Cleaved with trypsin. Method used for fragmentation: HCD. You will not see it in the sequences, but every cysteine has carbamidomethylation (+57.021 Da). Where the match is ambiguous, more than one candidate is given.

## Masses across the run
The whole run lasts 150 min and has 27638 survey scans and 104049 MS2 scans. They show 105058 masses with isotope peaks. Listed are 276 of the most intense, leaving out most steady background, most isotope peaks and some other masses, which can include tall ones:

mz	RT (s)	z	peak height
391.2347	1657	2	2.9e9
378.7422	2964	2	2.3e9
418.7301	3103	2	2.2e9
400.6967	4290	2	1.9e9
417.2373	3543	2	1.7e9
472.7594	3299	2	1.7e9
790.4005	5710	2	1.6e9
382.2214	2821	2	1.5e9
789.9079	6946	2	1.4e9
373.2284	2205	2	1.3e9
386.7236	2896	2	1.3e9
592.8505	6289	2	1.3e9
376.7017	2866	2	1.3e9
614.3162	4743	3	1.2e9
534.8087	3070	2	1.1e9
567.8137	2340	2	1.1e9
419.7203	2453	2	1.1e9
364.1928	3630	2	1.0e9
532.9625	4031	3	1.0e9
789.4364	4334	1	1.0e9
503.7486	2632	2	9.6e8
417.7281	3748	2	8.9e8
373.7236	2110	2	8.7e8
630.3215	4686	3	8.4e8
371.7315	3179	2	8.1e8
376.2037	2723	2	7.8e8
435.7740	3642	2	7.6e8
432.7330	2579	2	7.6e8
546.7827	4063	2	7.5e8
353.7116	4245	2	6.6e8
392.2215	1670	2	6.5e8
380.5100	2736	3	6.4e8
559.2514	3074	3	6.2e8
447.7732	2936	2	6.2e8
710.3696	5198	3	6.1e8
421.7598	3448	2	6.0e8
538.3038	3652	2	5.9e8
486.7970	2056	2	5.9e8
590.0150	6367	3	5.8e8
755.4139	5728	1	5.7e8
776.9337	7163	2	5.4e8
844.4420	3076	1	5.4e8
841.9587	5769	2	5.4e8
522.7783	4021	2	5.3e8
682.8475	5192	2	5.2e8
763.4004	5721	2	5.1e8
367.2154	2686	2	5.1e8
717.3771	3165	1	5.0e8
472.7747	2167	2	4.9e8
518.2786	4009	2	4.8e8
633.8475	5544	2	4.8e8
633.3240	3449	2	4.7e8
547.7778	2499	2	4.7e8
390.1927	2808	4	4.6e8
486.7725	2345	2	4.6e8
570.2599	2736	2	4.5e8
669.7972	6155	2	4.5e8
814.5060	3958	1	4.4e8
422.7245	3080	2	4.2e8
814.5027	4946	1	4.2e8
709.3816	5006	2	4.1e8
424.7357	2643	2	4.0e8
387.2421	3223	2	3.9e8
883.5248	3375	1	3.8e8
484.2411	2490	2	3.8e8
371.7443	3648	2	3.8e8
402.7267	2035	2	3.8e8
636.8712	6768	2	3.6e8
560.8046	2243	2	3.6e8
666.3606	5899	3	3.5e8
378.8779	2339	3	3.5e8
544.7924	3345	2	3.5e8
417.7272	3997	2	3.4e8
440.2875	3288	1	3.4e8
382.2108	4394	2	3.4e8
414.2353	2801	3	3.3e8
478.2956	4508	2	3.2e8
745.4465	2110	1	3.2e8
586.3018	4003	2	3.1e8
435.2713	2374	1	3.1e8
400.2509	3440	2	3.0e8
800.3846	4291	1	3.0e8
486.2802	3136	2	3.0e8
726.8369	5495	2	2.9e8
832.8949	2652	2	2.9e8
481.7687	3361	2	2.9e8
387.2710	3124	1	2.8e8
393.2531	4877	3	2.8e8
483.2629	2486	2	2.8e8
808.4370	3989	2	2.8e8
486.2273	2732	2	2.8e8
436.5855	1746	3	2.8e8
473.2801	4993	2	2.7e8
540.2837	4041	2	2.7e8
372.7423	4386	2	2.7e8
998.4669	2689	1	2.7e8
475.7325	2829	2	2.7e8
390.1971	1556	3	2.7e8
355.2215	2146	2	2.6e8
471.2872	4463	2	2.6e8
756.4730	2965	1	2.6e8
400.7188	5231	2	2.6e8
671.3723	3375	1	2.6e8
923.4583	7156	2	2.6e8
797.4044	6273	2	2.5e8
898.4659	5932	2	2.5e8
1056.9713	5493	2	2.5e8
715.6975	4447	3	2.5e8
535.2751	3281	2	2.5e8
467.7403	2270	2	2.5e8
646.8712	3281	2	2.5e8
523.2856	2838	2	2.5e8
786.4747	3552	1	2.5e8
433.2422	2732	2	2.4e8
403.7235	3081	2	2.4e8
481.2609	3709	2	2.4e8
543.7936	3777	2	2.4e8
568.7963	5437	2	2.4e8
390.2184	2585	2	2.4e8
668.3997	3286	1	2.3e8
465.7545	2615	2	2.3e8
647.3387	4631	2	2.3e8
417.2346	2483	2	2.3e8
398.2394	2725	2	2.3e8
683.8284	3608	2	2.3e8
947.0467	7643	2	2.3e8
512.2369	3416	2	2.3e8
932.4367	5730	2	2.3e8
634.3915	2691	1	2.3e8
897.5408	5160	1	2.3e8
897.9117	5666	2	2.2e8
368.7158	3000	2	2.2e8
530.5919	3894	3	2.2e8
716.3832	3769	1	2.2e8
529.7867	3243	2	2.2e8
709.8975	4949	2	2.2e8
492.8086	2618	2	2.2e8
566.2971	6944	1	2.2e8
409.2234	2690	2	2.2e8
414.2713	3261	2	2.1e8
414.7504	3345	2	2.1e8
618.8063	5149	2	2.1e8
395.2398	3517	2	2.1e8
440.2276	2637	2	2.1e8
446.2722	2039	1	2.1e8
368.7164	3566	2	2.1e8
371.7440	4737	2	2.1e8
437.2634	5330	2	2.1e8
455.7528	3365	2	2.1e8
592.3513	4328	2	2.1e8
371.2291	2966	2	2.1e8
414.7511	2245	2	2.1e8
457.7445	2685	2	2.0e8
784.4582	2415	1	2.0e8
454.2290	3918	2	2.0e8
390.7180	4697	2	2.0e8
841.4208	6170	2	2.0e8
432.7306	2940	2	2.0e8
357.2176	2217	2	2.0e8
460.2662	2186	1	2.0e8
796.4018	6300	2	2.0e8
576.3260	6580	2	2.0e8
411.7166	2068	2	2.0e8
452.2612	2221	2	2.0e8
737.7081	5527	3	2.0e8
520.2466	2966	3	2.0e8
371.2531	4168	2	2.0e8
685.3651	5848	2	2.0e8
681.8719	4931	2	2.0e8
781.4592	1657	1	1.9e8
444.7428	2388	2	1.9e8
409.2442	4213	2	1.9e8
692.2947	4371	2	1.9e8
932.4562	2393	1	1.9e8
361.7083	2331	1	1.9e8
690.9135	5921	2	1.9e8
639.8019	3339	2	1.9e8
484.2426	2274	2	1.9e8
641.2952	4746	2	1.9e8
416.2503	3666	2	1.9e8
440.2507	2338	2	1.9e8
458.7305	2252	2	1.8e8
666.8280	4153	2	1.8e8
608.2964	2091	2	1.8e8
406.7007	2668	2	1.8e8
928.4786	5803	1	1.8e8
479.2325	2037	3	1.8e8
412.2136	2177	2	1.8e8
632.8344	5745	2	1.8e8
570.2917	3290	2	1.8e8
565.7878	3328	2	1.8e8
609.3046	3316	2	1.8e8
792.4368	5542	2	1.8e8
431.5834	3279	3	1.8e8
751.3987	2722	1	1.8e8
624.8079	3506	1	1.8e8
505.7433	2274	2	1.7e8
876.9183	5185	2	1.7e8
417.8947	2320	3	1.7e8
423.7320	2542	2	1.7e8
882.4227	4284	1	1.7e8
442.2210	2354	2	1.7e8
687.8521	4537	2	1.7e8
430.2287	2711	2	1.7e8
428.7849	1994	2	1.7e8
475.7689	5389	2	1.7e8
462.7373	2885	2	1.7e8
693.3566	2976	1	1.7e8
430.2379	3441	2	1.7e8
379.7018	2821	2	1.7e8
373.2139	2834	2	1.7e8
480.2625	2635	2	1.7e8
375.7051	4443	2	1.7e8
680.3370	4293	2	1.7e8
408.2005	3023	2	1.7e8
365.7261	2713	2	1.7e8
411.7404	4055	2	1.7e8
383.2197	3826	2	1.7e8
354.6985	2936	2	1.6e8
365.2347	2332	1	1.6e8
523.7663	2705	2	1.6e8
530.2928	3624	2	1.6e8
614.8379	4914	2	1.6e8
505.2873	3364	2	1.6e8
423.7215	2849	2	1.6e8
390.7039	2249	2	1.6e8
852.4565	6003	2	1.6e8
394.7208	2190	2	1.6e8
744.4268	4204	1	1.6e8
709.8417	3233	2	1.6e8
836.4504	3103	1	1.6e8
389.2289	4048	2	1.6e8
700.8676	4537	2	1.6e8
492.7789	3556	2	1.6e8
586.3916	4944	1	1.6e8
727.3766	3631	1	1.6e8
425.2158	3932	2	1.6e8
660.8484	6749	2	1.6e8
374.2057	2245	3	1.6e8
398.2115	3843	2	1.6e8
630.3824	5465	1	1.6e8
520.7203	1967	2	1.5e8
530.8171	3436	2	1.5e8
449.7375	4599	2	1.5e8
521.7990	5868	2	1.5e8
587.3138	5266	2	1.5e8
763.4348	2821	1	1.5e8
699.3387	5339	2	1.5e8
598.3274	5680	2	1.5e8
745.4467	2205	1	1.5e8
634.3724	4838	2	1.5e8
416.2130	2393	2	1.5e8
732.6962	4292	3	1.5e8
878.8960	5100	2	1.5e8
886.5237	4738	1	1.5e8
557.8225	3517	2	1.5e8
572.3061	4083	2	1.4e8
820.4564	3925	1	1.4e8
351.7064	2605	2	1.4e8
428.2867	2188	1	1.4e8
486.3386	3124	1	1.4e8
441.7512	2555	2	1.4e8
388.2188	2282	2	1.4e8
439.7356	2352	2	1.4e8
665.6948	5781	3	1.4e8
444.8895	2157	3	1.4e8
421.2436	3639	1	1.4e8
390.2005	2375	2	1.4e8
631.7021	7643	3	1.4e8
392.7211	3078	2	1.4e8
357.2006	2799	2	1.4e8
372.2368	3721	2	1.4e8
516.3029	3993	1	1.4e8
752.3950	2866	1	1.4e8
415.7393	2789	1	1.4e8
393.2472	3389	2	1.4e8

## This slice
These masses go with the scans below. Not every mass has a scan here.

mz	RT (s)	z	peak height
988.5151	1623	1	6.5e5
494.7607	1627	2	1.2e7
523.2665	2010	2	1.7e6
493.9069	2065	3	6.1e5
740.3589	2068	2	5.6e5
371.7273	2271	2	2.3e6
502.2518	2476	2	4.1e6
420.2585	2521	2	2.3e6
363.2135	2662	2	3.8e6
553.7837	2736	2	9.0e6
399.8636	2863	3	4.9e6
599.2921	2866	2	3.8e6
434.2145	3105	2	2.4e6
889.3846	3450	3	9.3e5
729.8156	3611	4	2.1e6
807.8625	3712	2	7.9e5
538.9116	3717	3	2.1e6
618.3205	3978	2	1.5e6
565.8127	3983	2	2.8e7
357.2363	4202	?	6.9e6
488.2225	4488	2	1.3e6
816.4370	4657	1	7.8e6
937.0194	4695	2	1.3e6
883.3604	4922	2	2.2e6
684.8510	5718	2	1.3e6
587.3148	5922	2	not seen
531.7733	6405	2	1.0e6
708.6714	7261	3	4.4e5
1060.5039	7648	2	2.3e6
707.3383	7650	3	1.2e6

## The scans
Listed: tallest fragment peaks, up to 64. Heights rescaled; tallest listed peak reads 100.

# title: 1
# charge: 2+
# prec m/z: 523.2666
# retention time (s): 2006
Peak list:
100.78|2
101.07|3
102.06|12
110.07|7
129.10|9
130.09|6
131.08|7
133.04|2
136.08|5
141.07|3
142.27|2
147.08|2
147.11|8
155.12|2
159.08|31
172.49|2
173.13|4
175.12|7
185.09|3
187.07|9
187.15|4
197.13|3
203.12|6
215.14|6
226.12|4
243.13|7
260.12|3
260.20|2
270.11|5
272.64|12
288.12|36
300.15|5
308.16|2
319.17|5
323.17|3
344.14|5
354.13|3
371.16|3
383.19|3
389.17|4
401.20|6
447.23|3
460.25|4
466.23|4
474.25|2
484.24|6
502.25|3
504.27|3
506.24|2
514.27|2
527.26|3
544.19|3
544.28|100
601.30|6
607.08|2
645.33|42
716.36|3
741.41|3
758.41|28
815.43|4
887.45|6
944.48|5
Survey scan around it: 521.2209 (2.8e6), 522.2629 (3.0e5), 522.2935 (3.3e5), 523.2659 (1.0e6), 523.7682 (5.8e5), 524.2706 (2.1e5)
Top hit: TGELTPQSGR [99%]
Peak assignments: 544.28 -> y5; 645.33 -> y6; 288.12 -> b3; 159.08 -> b2; 758.41 -> y7; 102.06 -> immonium E; 272.64 -> y5++; 187.07 -> internal-GE; 243.13 -> internal-EL; 131.08 -> a2; 175.12 -> y1; 887.45 -> y8; 401.20 -> b4; 484.24 -> b5-H2O; 215.14 -> internal-LT; 300.15 -> internal-GEL; 270.11 -> b3-H2O; 319.17 -> y3; 944.48 -> y9; 187.15 -> internal-LT-CO; 226.12 -> internal-PQ; 527.26 -> y5-NH3; 447.23 -> y4; 502.25 -> b5; 383.19 -> b4-H2O; 197.13 -> internal-LT-H2O; 323.17 -> y6++; 101.07 -> immonium Q; 141.07 -> b2-H2O; 260.12 -> a3; 474.25 -> a5

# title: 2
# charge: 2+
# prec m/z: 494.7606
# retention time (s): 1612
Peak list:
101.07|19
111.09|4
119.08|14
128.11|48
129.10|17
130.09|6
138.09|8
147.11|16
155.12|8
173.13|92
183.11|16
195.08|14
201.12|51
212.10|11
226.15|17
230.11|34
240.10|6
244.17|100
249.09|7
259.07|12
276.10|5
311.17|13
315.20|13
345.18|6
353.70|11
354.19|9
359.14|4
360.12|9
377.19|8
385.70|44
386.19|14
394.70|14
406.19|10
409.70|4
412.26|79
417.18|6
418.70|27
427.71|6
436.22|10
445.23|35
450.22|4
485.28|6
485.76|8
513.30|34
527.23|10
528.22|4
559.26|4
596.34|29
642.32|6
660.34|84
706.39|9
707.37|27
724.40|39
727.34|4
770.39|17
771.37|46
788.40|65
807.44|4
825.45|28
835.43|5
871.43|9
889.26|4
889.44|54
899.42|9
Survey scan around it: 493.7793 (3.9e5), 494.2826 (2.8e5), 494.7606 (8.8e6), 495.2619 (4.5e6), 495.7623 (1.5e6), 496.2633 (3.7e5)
Top hit: VTQM[Oxidation]TPAPK [99%]
Peak assignments: 244.17 -> y2; 173.13 -> a2; 660.34 -> y6; 412.26 -> y4; 788.40 -> y7; 889.44 -> y8; 201.12 -> b2; 771.37 -> y7-NH3; 385.70 -> y7-H2O++; 724.40 -> y7-CH4SO; 445.23 -> y8++; 230.11 -> internal-TQ; 513.30 -> y5; 596.34 -> y6-CH4SO; 825.45 -> y8-CH4SO; 101.07 -> immonium Q; 226.15 -> y2-H2O; 770.39 -> y7-H2O; 129.10 -> y1-H2O; 147.11 -> y1; 183.11 -> b2-H2O; 394.70 -> y7++; 315.20 -> y3; 311.17 -> b3-H2O; 212.10 -> internal-TQ-H2O; 436.22 -> y8-H2O++; 871.43 -> y8-H2O; 485.76 -> parent-H2O++; 249.09 -> internal-M[Oxidation]T; 642.32 -> y6-H2O; 417.18 -> internal-M[Oxidation]TPA; 130.09 -> y1-NH3; 276.10 -> internal-QM[Oxidation]; 559.26 -> b5-H2O; 727.34 -> b7-H2O

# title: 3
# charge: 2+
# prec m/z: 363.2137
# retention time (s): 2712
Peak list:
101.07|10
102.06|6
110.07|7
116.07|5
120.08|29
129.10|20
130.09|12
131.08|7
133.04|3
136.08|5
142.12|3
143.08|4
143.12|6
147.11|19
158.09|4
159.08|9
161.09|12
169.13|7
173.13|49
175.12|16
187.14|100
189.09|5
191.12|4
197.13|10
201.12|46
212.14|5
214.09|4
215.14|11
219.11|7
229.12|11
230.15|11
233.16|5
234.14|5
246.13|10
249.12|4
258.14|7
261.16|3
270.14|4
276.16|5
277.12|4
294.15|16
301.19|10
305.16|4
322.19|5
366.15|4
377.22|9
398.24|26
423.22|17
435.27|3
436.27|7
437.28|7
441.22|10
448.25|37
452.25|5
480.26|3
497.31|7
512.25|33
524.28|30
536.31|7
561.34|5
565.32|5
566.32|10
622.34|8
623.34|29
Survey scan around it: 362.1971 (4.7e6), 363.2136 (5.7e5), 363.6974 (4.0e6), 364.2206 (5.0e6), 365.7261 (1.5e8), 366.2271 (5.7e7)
Top hit: DIVPPGK [90%]
Peak assignments: 201.12 -> a2; 398.24 -> y4; 129.10 -> y1-H2O; 147.11 -> y1; 130.09 -> y1-NH3; 229.12 -> b2; 301.19 -> y3; 497.31 -> y5

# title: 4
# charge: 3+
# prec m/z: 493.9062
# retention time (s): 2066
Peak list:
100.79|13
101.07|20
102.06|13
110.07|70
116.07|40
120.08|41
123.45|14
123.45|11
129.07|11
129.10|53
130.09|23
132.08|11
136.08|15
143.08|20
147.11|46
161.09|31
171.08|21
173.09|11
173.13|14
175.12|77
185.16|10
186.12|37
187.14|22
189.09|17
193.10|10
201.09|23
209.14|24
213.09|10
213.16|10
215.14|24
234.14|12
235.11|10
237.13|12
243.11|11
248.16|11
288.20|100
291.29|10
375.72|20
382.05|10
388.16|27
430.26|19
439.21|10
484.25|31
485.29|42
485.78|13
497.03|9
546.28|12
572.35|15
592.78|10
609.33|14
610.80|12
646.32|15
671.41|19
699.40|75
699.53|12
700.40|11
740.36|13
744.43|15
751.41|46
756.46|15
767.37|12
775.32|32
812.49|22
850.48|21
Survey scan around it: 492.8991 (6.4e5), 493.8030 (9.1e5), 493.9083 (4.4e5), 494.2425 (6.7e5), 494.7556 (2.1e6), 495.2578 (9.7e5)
Top hit: STAELTHTNYQSK [99%]
Peak assignments: 110.07 -> immonium H; 129.10 -> y1-H2O; 147.11 -> y1; 161.09 -> a2; 130.09 -> y1-NH3; 171.08 -> b2-H2O; 101.07 -> immonium Q; 189.09 -> b2; 136.08 -> immonium Y; 646.32 -> y11++; 740.36 -> b7; 102.06 -> immonium E; 234.14 -> y2; 546.28 -> y9++; 610.80 -> y10++; 173.09 -> y3-NH3++; 439.21 -> y7++

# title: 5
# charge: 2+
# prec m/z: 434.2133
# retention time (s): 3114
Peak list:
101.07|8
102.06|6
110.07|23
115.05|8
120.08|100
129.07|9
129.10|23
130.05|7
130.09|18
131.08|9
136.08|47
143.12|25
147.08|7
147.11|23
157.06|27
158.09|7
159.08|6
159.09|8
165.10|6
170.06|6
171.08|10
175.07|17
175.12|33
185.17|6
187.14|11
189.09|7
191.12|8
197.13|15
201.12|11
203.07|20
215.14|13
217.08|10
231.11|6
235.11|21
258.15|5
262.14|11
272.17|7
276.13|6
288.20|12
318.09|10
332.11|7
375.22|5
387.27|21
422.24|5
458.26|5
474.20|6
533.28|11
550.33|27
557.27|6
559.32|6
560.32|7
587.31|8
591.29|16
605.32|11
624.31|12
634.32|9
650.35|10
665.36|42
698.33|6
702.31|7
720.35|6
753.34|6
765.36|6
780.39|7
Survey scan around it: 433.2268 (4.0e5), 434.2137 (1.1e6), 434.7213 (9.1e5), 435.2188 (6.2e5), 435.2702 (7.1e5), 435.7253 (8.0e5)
Top hit: SDDYVLR [99%]
Peak assignments: 136.08 -> immonium Y; 665.36 -> y5; 175.12 -> y1; 550.33 -> y4; 387.27 -> y3; 203.07 -> b2; 175.07 -> a2; 288.20 -> y2; 318.09 -> b3; 158.09 -> y1-NH3; 780.39 -> y6

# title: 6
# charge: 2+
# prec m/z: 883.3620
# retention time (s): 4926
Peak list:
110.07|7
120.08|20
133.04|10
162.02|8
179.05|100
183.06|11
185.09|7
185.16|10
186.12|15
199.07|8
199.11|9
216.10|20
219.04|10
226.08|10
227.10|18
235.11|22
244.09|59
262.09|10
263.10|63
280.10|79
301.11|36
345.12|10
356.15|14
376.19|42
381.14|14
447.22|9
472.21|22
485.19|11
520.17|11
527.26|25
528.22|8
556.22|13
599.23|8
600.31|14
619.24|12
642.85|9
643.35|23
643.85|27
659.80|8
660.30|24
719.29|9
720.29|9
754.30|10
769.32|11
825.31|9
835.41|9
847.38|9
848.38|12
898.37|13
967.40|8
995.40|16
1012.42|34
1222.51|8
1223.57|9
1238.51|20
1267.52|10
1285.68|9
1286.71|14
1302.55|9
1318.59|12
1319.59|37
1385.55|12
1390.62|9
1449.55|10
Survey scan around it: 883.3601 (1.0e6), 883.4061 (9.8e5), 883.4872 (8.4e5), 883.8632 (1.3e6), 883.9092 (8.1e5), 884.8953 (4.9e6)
Top hit: NEGIDMTHNPEFTTC [99%]
Peak assignments: 179.05 -> y1; 280.10 -> y2; 244.09 -> b2; 301.11 -> b3; 1012.42 -> b9; 216.10 -> a2; 120.08 -> immonium F; 1238.51 -> b11; 227.10 -> internal-PE; 381.14 -> y3; 898.37 -> b8; 133.04 -> immonium C(cam); 754.30 -> y6; 226.08 -> b2-H2O; 262.09 -> y2-H2O; 199.11 -> internal-PE-CO; 528.22 -> y4; 110.07 -> immonium H

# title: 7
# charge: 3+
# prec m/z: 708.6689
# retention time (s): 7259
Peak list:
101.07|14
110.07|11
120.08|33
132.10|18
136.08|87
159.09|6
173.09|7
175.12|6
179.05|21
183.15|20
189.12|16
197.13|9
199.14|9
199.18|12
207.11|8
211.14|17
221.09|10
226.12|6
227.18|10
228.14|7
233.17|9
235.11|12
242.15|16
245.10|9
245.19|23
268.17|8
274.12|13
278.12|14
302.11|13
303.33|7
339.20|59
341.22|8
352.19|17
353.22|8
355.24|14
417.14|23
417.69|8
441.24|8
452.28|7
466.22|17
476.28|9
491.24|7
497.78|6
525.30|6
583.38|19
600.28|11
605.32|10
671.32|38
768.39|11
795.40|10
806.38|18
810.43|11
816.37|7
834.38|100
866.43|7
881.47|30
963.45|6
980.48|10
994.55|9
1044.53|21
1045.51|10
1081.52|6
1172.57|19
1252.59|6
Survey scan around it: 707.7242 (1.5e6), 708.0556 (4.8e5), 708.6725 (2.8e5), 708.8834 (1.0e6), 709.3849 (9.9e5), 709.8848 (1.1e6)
Top hit: DWDVLATAGNTNAW[Trp->Kynurenin]ESTLR [40%]; else none of these [60%]
Peak assignments: 417.14 -> b3; 302.11 -> b2; 274.12 -> a2; 980.48 -> y8; 795.40 -> y6; 605.32 -> y5; 476.28 -> y4; 866.43 -> y7; 175.12 -> y1; 159.09 -> immonium W; 1252.59 -> y11; 1081.52 -> y9; 963.45 -> y8-NH3

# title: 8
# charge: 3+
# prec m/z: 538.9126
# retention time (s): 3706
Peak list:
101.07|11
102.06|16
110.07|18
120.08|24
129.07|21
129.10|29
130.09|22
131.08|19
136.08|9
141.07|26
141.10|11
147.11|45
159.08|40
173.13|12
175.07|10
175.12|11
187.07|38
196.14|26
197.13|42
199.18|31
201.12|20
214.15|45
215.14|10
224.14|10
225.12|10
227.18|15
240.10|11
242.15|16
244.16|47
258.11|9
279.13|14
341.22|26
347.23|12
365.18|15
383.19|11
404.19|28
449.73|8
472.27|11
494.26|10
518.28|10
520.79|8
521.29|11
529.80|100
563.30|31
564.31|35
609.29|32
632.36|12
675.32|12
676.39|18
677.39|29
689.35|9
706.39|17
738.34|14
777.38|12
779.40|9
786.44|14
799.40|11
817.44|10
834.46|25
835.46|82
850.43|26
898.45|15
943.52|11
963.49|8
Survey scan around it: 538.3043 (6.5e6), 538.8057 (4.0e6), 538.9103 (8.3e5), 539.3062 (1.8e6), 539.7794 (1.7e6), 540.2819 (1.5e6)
Top hit: GEATEDNPLFHPCK [90%]
Peak assignments: 147.11 -> y1; 159.08 -> a2; 187.07 -> b2; 129.10 -> y1-H2O; 404.19 -> y3; 120.08 -> immonium F; 130.09 -> y1-NH3; 110.07 -> immonium H; 102.06 -> immonium E; 898.45 -> y7; 240.10 -> b3-H2O; 258.11 -> b3; 449.73 -> y7++

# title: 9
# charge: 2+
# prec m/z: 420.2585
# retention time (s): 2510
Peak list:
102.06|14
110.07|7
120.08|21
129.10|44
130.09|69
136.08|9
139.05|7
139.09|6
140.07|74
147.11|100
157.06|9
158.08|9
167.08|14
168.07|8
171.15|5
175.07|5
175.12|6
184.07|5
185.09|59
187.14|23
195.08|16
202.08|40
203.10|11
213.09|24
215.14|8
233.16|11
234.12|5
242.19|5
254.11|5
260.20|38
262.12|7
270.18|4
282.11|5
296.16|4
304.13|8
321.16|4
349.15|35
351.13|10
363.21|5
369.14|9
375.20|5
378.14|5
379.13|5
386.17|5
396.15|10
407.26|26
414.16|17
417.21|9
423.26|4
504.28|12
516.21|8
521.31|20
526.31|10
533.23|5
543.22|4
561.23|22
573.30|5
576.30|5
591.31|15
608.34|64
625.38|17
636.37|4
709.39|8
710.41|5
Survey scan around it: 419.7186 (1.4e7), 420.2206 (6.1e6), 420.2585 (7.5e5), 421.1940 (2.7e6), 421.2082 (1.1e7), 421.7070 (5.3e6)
Top hit: no reliable match

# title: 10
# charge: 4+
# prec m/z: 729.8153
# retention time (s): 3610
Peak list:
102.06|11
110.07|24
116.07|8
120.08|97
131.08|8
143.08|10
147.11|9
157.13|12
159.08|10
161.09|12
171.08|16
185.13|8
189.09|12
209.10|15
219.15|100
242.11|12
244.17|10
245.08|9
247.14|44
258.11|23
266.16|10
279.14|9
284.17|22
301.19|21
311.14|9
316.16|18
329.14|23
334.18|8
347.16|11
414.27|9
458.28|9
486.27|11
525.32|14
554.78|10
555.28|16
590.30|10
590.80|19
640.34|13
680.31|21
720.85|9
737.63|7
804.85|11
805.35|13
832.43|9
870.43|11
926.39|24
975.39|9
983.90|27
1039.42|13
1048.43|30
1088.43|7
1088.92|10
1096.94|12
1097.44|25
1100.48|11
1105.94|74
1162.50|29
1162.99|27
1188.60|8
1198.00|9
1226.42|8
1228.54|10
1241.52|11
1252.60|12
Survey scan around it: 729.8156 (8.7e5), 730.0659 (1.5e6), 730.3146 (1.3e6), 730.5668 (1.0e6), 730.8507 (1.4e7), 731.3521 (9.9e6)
Top hit: VFSTSAIDEDNENEHQDDTEDQIHK [99%]
Peak assignments: 219.15 -> a2; 120.08 -> immonium F; 1105.94 -> y18++; 247.14 -> b2; 1048.43 -> y17++; 1162.50 -> y19++; 983.90 -> y16++; 1097.44 -> y18-NH3++; 110.07 -> immonium H; 926.39 -> y15++; 284.17 -> y2; 316.16 -> b3-H2O; 171.08 -> internal-ST-H2O; 525.32 -> y4; 805.35 -> y13++ 13C; 1039.42 -> y17-H2O++; 640.34 -> y5; 189.09 -> internal-ST; 161.09 -> internal-ST-CO; 157.13 -> internal-AI-CO; 1096.94 -> y18-H2O++; 1241.52 -> y21++; 102.06 -> immonium E; 347.16 -> internal-STSA; 870.43 -> y7; 804.85 -> y13++; 1100.48 -> y9; 266.16 -> y2-H2O; 1228.54 -> y10; 159.08 -> internal-SA; 975.39 -> y16-NH3++; 1198.00 -> y20++; 147.11 -> y1; 245.08 -> internal-DE; 131.08 -> internal-SA-CO; 185.13 -> internal-AI; 334.18 -> b3; 737.63 -> y18+++

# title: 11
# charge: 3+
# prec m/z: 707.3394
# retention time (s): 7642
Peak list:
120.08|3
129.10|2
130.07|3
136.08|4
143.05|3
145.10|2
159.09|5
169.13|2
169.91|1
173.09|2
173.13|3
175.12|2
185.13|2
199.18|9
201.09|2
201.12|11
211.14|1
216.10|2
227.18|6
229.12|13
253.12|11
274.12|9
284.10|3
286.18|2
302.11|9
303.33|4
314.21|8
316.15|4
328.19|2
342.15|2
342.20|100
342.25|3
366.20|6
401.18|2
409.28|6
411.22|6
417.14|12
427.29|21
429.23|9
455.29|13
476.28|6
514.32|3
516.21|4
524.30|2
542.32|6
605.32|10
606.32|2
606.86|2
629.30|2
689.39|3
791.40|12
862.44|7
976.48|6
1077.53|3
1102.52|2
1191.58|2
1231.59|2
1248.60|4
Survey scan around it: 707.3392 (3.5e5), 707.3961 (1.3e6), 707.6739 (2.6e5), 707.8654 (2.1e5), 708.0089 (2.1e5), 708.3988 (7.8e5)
Top hit: DWDVLATAGNTNAWESTLR [99%]
Peak assignments: 417.14 -> b3; 791.40 -> y6; 605.32 -> y5; 302.11 -> b2; 274.12 -> a2; 862.44 -> y7; 476.28 -> y4; 976.48 -> y8; 159.09 -> immonium W; 516.21 -> b4; 1248.60 -> y11; 1077.53 -> y9; 284.10 -> b2-H2O; 175.12 -> y1; 1191.58 -> y10; 286.18 -> internal-LAT; 401.18 -> internal-NTNA; 328.19 -> internal-DVL

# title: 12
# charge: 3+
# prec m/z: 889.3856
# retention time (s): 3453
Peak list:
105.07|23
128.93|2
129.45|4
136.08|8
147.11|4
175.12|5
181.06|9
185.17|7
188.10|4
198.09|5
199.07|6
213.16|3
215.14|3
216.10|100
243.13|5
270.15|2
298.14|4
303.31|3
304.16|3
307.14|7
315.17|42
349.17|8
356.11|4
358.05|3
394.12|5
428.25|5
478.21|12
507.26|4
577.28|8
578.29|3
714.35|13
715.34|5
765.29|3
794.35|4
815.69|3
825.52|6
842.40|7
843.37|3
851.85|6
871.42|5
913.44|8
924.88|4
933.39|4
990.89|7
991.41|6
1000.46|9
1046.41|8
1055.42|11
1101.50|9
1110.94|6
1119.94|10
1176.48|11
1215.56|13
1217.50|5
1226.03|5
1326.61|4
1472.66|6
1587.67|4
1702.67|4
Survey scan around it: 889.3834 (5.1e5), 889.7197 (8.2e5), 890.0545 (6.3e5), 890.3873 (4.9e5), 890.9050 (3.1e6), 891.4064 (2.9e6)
Top hit: SQVIEEDYDDEQNTSAQHVESDK [99%]
Peak assignments: 216.10 -> b2; 315.17 -> b3; 1215.56 -> y11; 714.35 -> y6; 478.21 -> y4; 1176.48 -> y20++; 1055.42 -> y18++; 1119.94 -> y19++; 1101.50 -> y10; 1000.46 -> y9; 577.28 -> y5; 1046.41 -> y18-H2O++; 349.17 -> y3; 913.44 -> y8; 136.08 -> immonium Y; 185.17 -> internal-VI-CO; 842.40 -> y7; 990.89 -> y17++; 851.85 -> y15++; 1110.94 -> y19-H2O++; 199.07 -> b2-NH3; 1472.66 -> y13; 428.25 -> b4; 1226.03 -> y21++; 198.09 -> b2-H2O; 243.13 -> internal-IE; 1217.50 -> y21-NH3++; 394.12 -> internal-DYD; 933.39 -> y16++; 147.11 -> y1; 924.88 -> y16-NH3++; 298.14 -> b3-NH3; 794.35 -> y14++; 1587.67 -> y14; 1326.61 -> y12-NH3; 188.10 -> a2; 215.14 -> internal-IE-CO; 213.16 -> internal-VI

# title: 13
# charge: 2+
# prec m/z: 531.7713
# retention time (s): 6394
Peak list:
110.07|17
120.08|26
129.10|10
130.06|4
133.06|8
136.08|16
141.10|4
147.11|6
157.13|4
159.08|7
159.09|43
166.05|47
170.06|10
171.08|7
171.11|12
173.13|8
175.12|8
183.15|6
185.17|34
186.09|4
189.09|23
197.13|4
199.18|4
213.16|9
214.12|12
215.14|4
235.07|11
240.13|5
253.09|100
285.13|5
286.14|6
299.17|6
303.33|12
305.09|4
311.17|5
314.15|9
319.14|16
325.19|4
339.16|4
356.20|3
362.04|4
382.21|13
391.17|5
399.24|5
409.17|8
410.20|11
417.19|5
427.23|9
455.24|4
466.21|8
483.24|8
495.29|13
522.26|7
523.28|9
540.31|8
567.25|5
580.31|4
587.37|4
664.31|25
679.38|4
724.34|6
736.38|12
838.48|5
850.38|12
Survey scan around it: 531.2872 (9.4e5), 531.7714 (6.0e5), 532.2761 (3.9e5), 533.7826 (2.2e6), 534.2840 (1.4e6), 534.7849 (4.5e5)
Top hit: VIWPTFHY [65%]; else none of these [35%]
Peak assignments: 159.09 -> immonium W; 185.17 -> a2; 120.08 -> immonium F; 664.31 -> y5; 110.07 -> immonium H; 319.14 -> y2; 136.08 -> immonium Y; 850.38 -> y6; 213.16 -> b2; 466.21 -> y3; 483.24 -> internal-PTFH; 399.24 -> b3; 567.25 -> y4

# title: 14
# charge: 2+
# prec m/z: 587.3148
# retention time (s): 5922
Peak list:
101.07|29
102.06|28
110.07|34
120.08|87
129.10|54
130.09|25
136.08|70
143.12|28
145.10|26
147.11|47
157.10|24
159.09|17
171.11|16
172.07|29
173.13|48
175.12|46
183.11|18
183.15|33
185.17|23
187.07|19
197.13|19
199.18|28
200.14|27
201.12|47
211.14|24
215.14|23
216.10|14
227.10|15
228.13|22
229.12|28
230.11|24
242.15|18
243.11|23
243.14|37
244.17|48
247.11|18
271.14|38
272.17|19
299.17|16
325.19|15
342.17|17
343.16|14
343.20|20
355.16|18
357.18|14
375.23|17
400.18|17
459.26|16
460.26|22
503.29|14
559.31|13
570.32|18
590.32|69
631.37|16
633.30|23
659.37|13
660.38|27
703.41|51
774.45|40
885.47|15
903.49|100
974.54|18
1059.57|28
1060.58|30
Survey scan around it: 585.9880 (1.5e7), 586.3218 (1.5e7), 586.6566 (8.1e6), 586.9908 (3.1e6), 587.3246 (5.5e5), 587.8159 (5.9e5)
Top hit: [Carbamyl]-AGVEAISQSLR [85%]; else none of these [15%]
Peak assignments: 903.49 -> y8; 590.32 -> y5; 703.41 -> y6; 175.12 -> y1; 774.45 -> y7; 271.14 -> b3; 243.14 -> a3; 1060.58 -> y10 13C; 172.07 -> b2; 101.07 -> immonium Q; 102.06 -> immonium E; 1059.57 -> y10; 343.20 -> y6-H2O++; 400.18 -> b4; 375.23 -> y3; 885.47 -> y8-H2O; 357.18 -> internal-GVEA; 503.29 -> y4

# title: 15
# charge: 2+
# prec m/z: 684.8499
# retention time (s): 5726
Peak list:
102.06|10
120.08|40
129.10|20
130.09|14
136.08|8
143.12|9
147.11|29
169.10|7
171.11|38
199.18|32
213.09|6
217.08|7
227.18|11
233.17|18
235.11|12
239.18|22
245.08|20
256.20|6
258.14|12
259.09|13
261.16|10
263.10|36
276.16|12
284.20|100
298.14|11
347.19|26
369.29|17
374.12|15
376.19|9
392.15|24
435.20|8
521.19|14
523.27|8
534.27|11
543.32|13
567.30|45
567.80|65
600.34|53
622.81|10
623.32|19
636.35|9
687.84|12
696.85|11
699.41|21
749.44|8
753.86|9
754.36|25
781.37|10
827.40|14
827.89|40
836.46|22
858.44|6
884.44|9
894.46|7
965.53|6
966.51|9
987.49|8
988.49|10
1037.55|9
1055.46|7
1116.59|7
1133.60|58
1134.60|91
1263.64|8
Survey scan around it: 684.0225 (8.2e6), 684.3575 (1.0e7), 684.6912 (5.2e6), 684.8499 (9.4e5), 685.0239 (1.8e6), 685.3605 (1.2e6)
Top hit: ETQNFLIFNSR [75%]; else none of these [25%]
Peak assignments: 120.08 -> immonium F; 102.06 -> a1; 376.19 -> y3; 636.35 -> y5; 523.27 -> y4; 749.44 -> y6; 213.09 -> b2-H2O

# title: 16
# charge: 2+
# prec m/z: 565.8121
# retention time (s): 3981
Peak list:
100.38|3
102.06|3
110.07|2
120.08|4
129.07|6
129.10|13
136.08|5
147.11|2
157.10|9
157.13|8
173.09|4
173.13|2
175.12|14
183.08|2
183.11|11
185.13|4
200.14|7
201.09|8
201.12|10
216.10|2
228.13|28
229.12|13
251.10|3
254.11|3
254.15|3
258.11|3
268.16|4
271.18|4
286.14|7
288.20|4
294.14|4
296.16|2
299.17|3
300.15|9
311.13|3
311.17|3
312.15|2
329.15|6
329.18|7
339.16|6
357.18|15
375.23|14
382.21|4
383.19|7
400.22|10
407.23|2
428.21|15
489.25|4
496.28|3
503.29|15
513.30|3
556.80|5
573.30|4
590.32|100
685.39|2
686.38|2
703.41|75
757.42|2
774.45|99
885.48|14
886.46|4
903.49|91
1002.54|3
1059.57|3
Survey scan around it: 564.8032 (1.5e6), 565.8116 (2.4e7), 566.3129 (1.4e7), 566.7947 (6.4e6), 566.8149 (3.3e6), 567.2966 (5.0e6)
Relative to scan 14, the neutral mass is about 43.01 Da lighter. Recurring here: that scan's y1, y3, y4, y5, y6, y7, y8 and y10. Shifted by that mass: that scan's b2 to 129.07, b3 to 228.13, b4 to 357.18.
Top hit: AGVEAISQSLR [99%]
Peak assignments: 590.32 -> y5; 774.45 -> y7; 903.49 -> y8; 703.41 -> y6; 228.13 -> b3; 357.18 -> b4; 428.21 -> b5; 503.29 -> y4; 885.48 -> y8-H2O; 375.23 -> y3; 175.12 -> y1; 229.12 -> internal-VE; 129.10 -> internal-GV-CO; 183.11 -> internal-IS-H2O; 201.12 -> internal-IS; 400.22 -> a5; 300.15 -> internal-VEA; 157.10 -> internal-GV; 157.13 -> internal-AI-CO; 201.09 -> internal-EA; 329.18 -> a4; 286.14 -> internal-GVE; 200.14 -> a3; 129.07 -> b2; 339.16 -> b4-H2O; 556.80 -> parent-H2O++; 288.20 -> y2; 185.13 -> internal-AI; 573.30 -> y5-NH3; 886.46 -> y8-NH3; 271.18 -> y2-NH3; 173.09 -> internal-EA-CO; 102.06 -> immonium E; 1059.57 -> y10; 183.08 -> internal-EA-H2O; 216.10 -> internal-SQ; 686.38 -> y6-NH3; 173.13 -> internal-IS-CO; 757.42 -> y7-NH3; 685.39 -> y6-H2O

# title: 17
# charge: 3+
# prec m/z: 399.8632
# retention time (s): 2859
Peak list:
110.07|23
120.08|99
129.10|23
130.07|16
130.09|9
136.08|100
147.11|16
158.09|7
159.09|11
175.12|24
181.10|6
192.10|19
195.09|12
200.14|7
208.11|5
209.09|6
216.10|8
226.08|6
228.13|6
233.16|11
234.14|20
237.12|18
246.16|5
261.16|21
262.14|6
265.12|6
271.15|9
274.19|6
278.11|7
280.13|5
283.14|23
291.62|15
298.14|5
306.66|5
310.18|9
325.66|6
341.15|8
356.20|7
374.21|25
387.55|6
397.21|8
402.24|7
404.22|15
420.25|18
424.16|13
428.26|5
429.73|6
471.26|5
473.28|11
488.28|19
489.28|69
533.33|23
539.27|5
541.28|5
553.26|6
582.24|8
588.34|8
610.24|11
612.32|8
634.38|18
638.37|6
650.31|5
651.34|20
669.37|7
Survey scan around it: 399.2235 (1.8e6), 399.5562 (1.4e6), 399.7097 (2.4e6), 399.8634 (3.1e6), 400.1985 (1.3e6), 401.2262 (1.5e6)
Top hit: GHNDWVSQVR [99%]
Peak assignments: 489.28 -> y4; 175.12 -> y1; 110.07 -> immonium H; 424.16 -> b4; 195.09 -> b2; 159.09 -> immonium W; 610.24 -> b5; 582.24 -> a5; 588.34 -> y5; 402.24 -> y3; 158.09 -> y1-NH3; 274.19 -> y2

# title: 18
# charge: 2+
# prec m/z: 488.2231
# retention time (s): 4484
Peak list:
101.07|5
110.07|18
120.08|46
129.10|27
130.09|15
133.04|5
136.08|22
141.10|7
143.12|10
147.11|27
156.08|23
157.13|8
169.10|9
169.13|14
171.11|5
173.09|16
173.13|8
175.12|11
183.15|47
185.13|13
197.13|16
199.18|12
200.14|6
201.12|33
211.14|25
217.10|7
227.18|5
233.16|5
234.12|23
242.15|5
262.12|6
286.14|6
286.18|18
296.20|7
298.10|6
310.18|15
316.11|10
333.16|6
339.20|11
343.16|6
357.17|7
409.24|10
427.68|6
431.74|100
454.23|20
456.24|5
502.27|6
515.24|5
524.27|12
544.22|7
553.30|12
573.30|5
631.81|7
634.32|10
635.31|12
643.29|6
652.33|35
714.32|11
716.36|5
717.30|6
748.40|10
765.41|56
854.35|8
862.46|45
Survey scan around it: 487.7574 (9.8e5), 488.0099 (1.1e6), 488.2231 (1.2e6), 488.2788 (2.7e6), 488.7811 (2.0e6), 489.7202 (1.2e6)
Top hit: NFAVDLCH [75%]; else none of these [25%]
Peak assignments: 120.08 -> immonium F; 156.08 -> y1; 234.12 -> a2; 110.07 -> immonium H; 714.32 -> y6; 316.11 -> y2; 544.22 -> y4; 298.10 -> y2-H2O; 643.29 -> y5; 333.16 -> b3; 262.12 -> b2; 133.04 -> immonium C(cam)

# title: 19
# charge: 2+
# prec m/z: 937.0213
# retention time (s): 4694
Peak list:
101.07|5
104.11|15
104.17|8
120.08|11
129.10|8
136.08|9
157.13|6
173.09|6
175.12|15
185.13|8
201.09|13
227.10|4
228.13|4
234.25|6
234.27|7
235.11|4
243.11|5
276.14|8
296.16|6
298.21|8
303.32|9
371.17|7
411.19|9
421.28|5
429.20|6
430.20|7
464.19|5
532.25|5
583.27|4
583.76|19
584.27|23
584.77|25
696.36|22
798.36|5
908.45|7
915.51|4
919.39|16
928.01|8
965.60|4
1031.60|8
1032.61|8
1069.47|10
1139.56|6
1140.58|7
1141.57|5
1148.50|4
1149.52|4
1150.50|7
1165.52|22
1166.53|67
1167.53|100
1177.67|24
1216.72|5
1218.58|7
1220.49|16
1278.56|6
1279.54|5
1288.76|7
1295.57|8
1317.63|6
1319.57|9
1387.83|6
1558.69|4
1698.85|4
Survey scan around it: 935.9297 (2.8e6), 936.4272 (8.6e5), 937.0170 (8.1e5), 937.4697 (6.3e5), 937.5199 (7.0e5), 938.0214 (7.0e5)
Top hit: LAIIQVGNRPDSATYVR [75%]; else none of these [25%]
Peak assignments: 1177.67 -> b11; 696.36 -> y6; 175.12 -> y1; 136.08 -> immonium Y; 185.13 -> b2; 928.01 -> parent-H2O++; 298.21 -> b3; 1218.58 -> y11-NH3; 908.45 -> y8; 157.13 -> a2; 101.07 -> immonium Q; 965.60 -> b9

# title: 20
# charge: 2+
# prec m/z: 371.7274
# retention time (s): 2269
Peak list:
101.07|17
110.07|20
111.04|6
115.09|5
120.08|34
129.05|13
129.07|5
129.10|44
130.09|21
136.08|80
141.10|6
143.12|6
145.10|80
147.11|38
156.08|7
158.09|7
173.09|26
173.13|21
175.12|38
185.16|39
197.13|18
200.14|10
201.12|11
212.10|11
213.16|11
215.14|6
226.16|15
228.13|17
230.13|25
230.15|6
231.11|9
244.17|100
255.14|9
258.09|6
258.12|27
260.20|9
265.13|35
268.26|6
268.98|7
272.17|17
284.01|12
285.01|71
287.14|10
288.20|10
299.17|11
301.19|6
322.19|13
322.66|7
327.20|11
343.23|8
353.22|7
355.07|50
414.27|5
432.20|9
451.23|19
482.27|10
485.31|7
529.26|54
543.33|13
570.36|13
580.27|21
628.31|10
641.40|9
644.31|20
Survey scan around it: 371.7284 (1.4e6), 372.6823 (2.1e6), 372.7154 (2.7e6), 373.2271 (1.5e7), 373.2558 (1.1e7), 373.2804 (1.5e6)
Top hit: TANLVPK [99%]
Peak assignments: 244.17 -> y2; 145.10 -> a2; 129.10 -> y1-H2O; 147.11 -> y1; 173.09 -> b2; 130.09 -> y1-NH3; 226.16 -> y2-H2O; 570.36 -> y5; 327.20 -> internal-NLV; 299.17 -> internal-ANL; 287.14 -> b3; 641.40 -> y6; 343.23 -> y3

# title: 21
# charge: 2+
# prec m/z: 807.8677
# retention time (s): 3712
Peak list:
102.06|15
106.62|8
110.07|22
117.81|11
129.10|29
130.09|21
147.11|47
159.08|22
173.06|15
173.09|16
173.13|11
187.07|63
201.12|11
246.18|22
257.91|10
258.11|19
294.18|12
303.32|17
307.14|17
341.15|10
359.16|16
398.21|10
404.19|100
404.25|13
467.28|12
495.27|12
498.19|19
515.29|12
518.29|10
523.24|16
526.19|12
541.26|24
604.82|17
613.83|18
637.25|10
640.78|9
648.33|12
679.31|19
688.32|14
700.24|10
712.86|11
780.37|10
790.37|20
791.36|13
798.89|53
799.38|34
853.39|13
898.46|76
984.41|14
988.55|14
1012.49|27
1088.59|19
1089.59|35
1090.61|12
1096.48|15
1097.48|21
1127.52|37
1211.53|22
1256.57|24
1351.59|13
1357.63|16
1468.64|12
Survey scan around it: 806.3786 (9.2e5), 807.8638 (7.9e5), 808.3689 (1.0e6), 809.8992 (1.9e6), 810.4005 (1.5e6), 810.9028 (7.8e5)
Same neutral mass as scan 8, in a different charge state and at about the same time. Recurring here: that scan's b2, b3, y1, y3 and y7.
Top hit: GEATEDNPLFHPCK [99%]
Peak assignments: 404.19 -> y3; 898.46 -> y7; 187.07 -> b2; 147.11 -> y1; 1127.52 -> y9; 129.10 -> y1-H2O; 1012.49 -> y8; 1256.57 -> y10; 541.26 -> y4; 110.07 -> immonium H; 1211.53 -> b11; 159.08 -> a2; 130.09 -> y1-NH3; 258.11 -> b3; 679.31 -> y11++; 307.14 -> y2; 173.09 -> internal-AT; 359.16 -> b4; 1357.63 -> y11; 523.24 -> y4-H2O; 102.06 -> immonium E; 688.32 -> y5; 1468.64 -> b13; 495.27 -> internal-PLFH; 341.15 -> b4-H2O; 700.24 -> b7-NH3

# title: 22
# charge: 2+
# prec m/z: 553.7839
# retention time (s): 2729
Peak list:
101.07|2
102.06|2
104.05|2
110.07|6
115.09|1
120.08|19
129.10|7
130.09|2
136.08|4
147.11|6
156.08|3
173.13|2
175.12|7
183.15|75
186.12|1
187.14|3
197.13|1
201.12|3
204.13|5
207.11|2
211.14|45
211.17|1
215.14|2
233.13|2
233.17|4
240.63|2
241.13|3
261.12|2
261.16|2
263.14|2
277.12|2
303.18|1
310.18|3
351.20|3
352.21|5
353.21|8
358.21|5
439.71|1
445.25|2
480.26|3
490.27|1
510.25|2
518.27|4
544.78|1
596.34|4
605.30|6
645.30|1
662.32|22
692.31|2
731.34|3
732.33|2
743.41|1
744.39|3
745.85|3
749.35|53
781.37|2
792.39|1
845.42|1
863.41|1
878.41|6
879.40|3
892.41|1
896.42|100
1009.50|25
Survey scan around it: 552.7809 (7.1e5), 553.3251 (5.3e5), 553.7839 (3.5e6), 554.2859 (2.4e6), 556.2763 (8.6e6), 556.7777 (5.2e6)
Top hit: PLFSGSSQQR [99%]
Peak assignments: 896.42 -> y8; 183.15 -> a2; 749.35 -> y7; 211.14 -> b2; 1009.50 -> y9; 662.32 -> y6; 120.08 -> immonium F; 175.12 -> y1; 878.41 -> y8-H2O; 605.30 -> y5; 358.21 -> b3; 518.27 -> y4; 233.17 -> internal-LF-CO; 879.40 -> y8-NH3; 731.34 -> y7-H2O; 445.25 -> b4; 732.33 -> y7-NH3; 101.07 -> immonium Q; 261.16 -> internal-LF; 303.18 -> y2; 439.71 -> y8-H2O++; 544.78 -> parent-H2O++; 645.30 -> y6-NH3

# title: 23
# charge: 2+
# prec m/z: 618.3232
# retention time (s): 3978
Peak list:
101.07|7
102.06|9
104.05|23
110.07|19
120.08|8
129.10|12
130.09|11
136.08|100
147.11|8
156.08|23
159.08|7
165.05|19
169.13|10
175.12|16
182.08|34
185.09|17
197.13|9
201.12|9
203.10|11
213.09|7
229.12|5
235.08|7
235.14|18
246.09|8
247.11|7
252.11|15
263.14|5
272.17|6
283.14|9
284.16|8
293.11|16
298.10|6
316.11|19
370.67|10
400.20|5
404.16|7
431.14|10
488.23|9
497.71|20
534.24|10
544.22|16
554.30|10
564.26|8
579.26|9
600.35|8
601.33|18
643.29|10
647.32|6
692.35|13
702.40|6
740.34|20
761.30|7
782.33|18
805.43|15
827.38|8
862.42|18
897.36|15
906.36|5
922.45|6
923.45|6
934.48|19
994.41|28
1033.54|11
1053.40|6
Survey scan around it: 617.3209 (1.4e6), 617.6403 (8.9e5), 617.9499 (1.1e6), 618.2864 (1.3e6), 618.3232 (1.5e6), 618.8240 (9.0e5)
Top hit: TTVEIIDDTTK [90%]
Peak assignments: 934.48 -> y8; 185.09 -> b2-H2O; 805.43 -> y7; 692.35 -> y6; 129.10 -> y1-H2O; 130.09 -> y1-NH3; 1033.54 -> y9; 203.10 -> b2; 102.06 -> immonium E; 579.26 -> y5; 284.16 -> b3-H2O; 147.11 -> y1

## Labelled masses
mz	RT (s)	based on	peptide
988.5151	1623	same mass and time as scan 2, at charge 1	VTQM[Oxidation]TPAPK
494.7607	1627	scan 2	VTQM[Oxidation]TPAPK
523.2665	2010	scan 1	TGELTPQSGR
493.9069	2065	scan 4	STAELTHTNYQSK
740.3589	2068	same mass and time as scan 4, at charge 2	STAELTHTNYQSK
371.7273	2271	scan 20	TANLVPK
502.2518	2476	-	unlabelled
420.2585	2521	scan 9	unlabelled
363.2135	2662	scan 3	DIVPPGK
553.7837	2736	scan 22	PLFSGSSQQR
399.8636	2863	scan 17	GHNDWVSQVR
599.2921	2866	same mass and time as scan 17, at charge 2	GHNDWVSQVR
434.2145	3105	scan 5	SDDYVLR
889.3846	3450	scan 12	SQVIEEDYDDEQNTSAQHVESDK
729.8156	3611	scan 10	VFSTSAIDEDNENEHQDDTEDQIHK
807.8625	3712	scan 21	GEATEDNPLFHPCK
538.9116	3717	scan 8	GEATEDNPLFHPCK
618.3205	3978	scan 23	TTVEIIDDTTK
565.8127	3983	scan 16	AGVEAISQSLR
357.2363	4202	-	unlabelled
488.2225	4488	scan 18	NFAVDLCH (uncertain)
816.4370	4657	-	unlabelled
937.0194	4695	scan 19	LAIIQVGNRPDSATYVR (uncertain)
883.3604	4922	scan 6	NEGIDMTHNPEFTTC
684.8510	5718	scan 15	ETQNFLIFNSR (uncertain)
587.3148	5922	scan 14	[Carbamyl]-AGVEAISQSLR
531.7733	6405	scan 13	VIWPTFHY (uncertain)
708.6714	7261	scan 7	DWDVLATAGNTNAW[Trp->Kynurenin]ESTLR (only a guess)
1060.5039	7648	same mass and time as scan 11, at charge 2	DWDVLATAGNTNAWESTLR
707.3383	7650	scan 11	DWDVLATAGNTNAWESTLR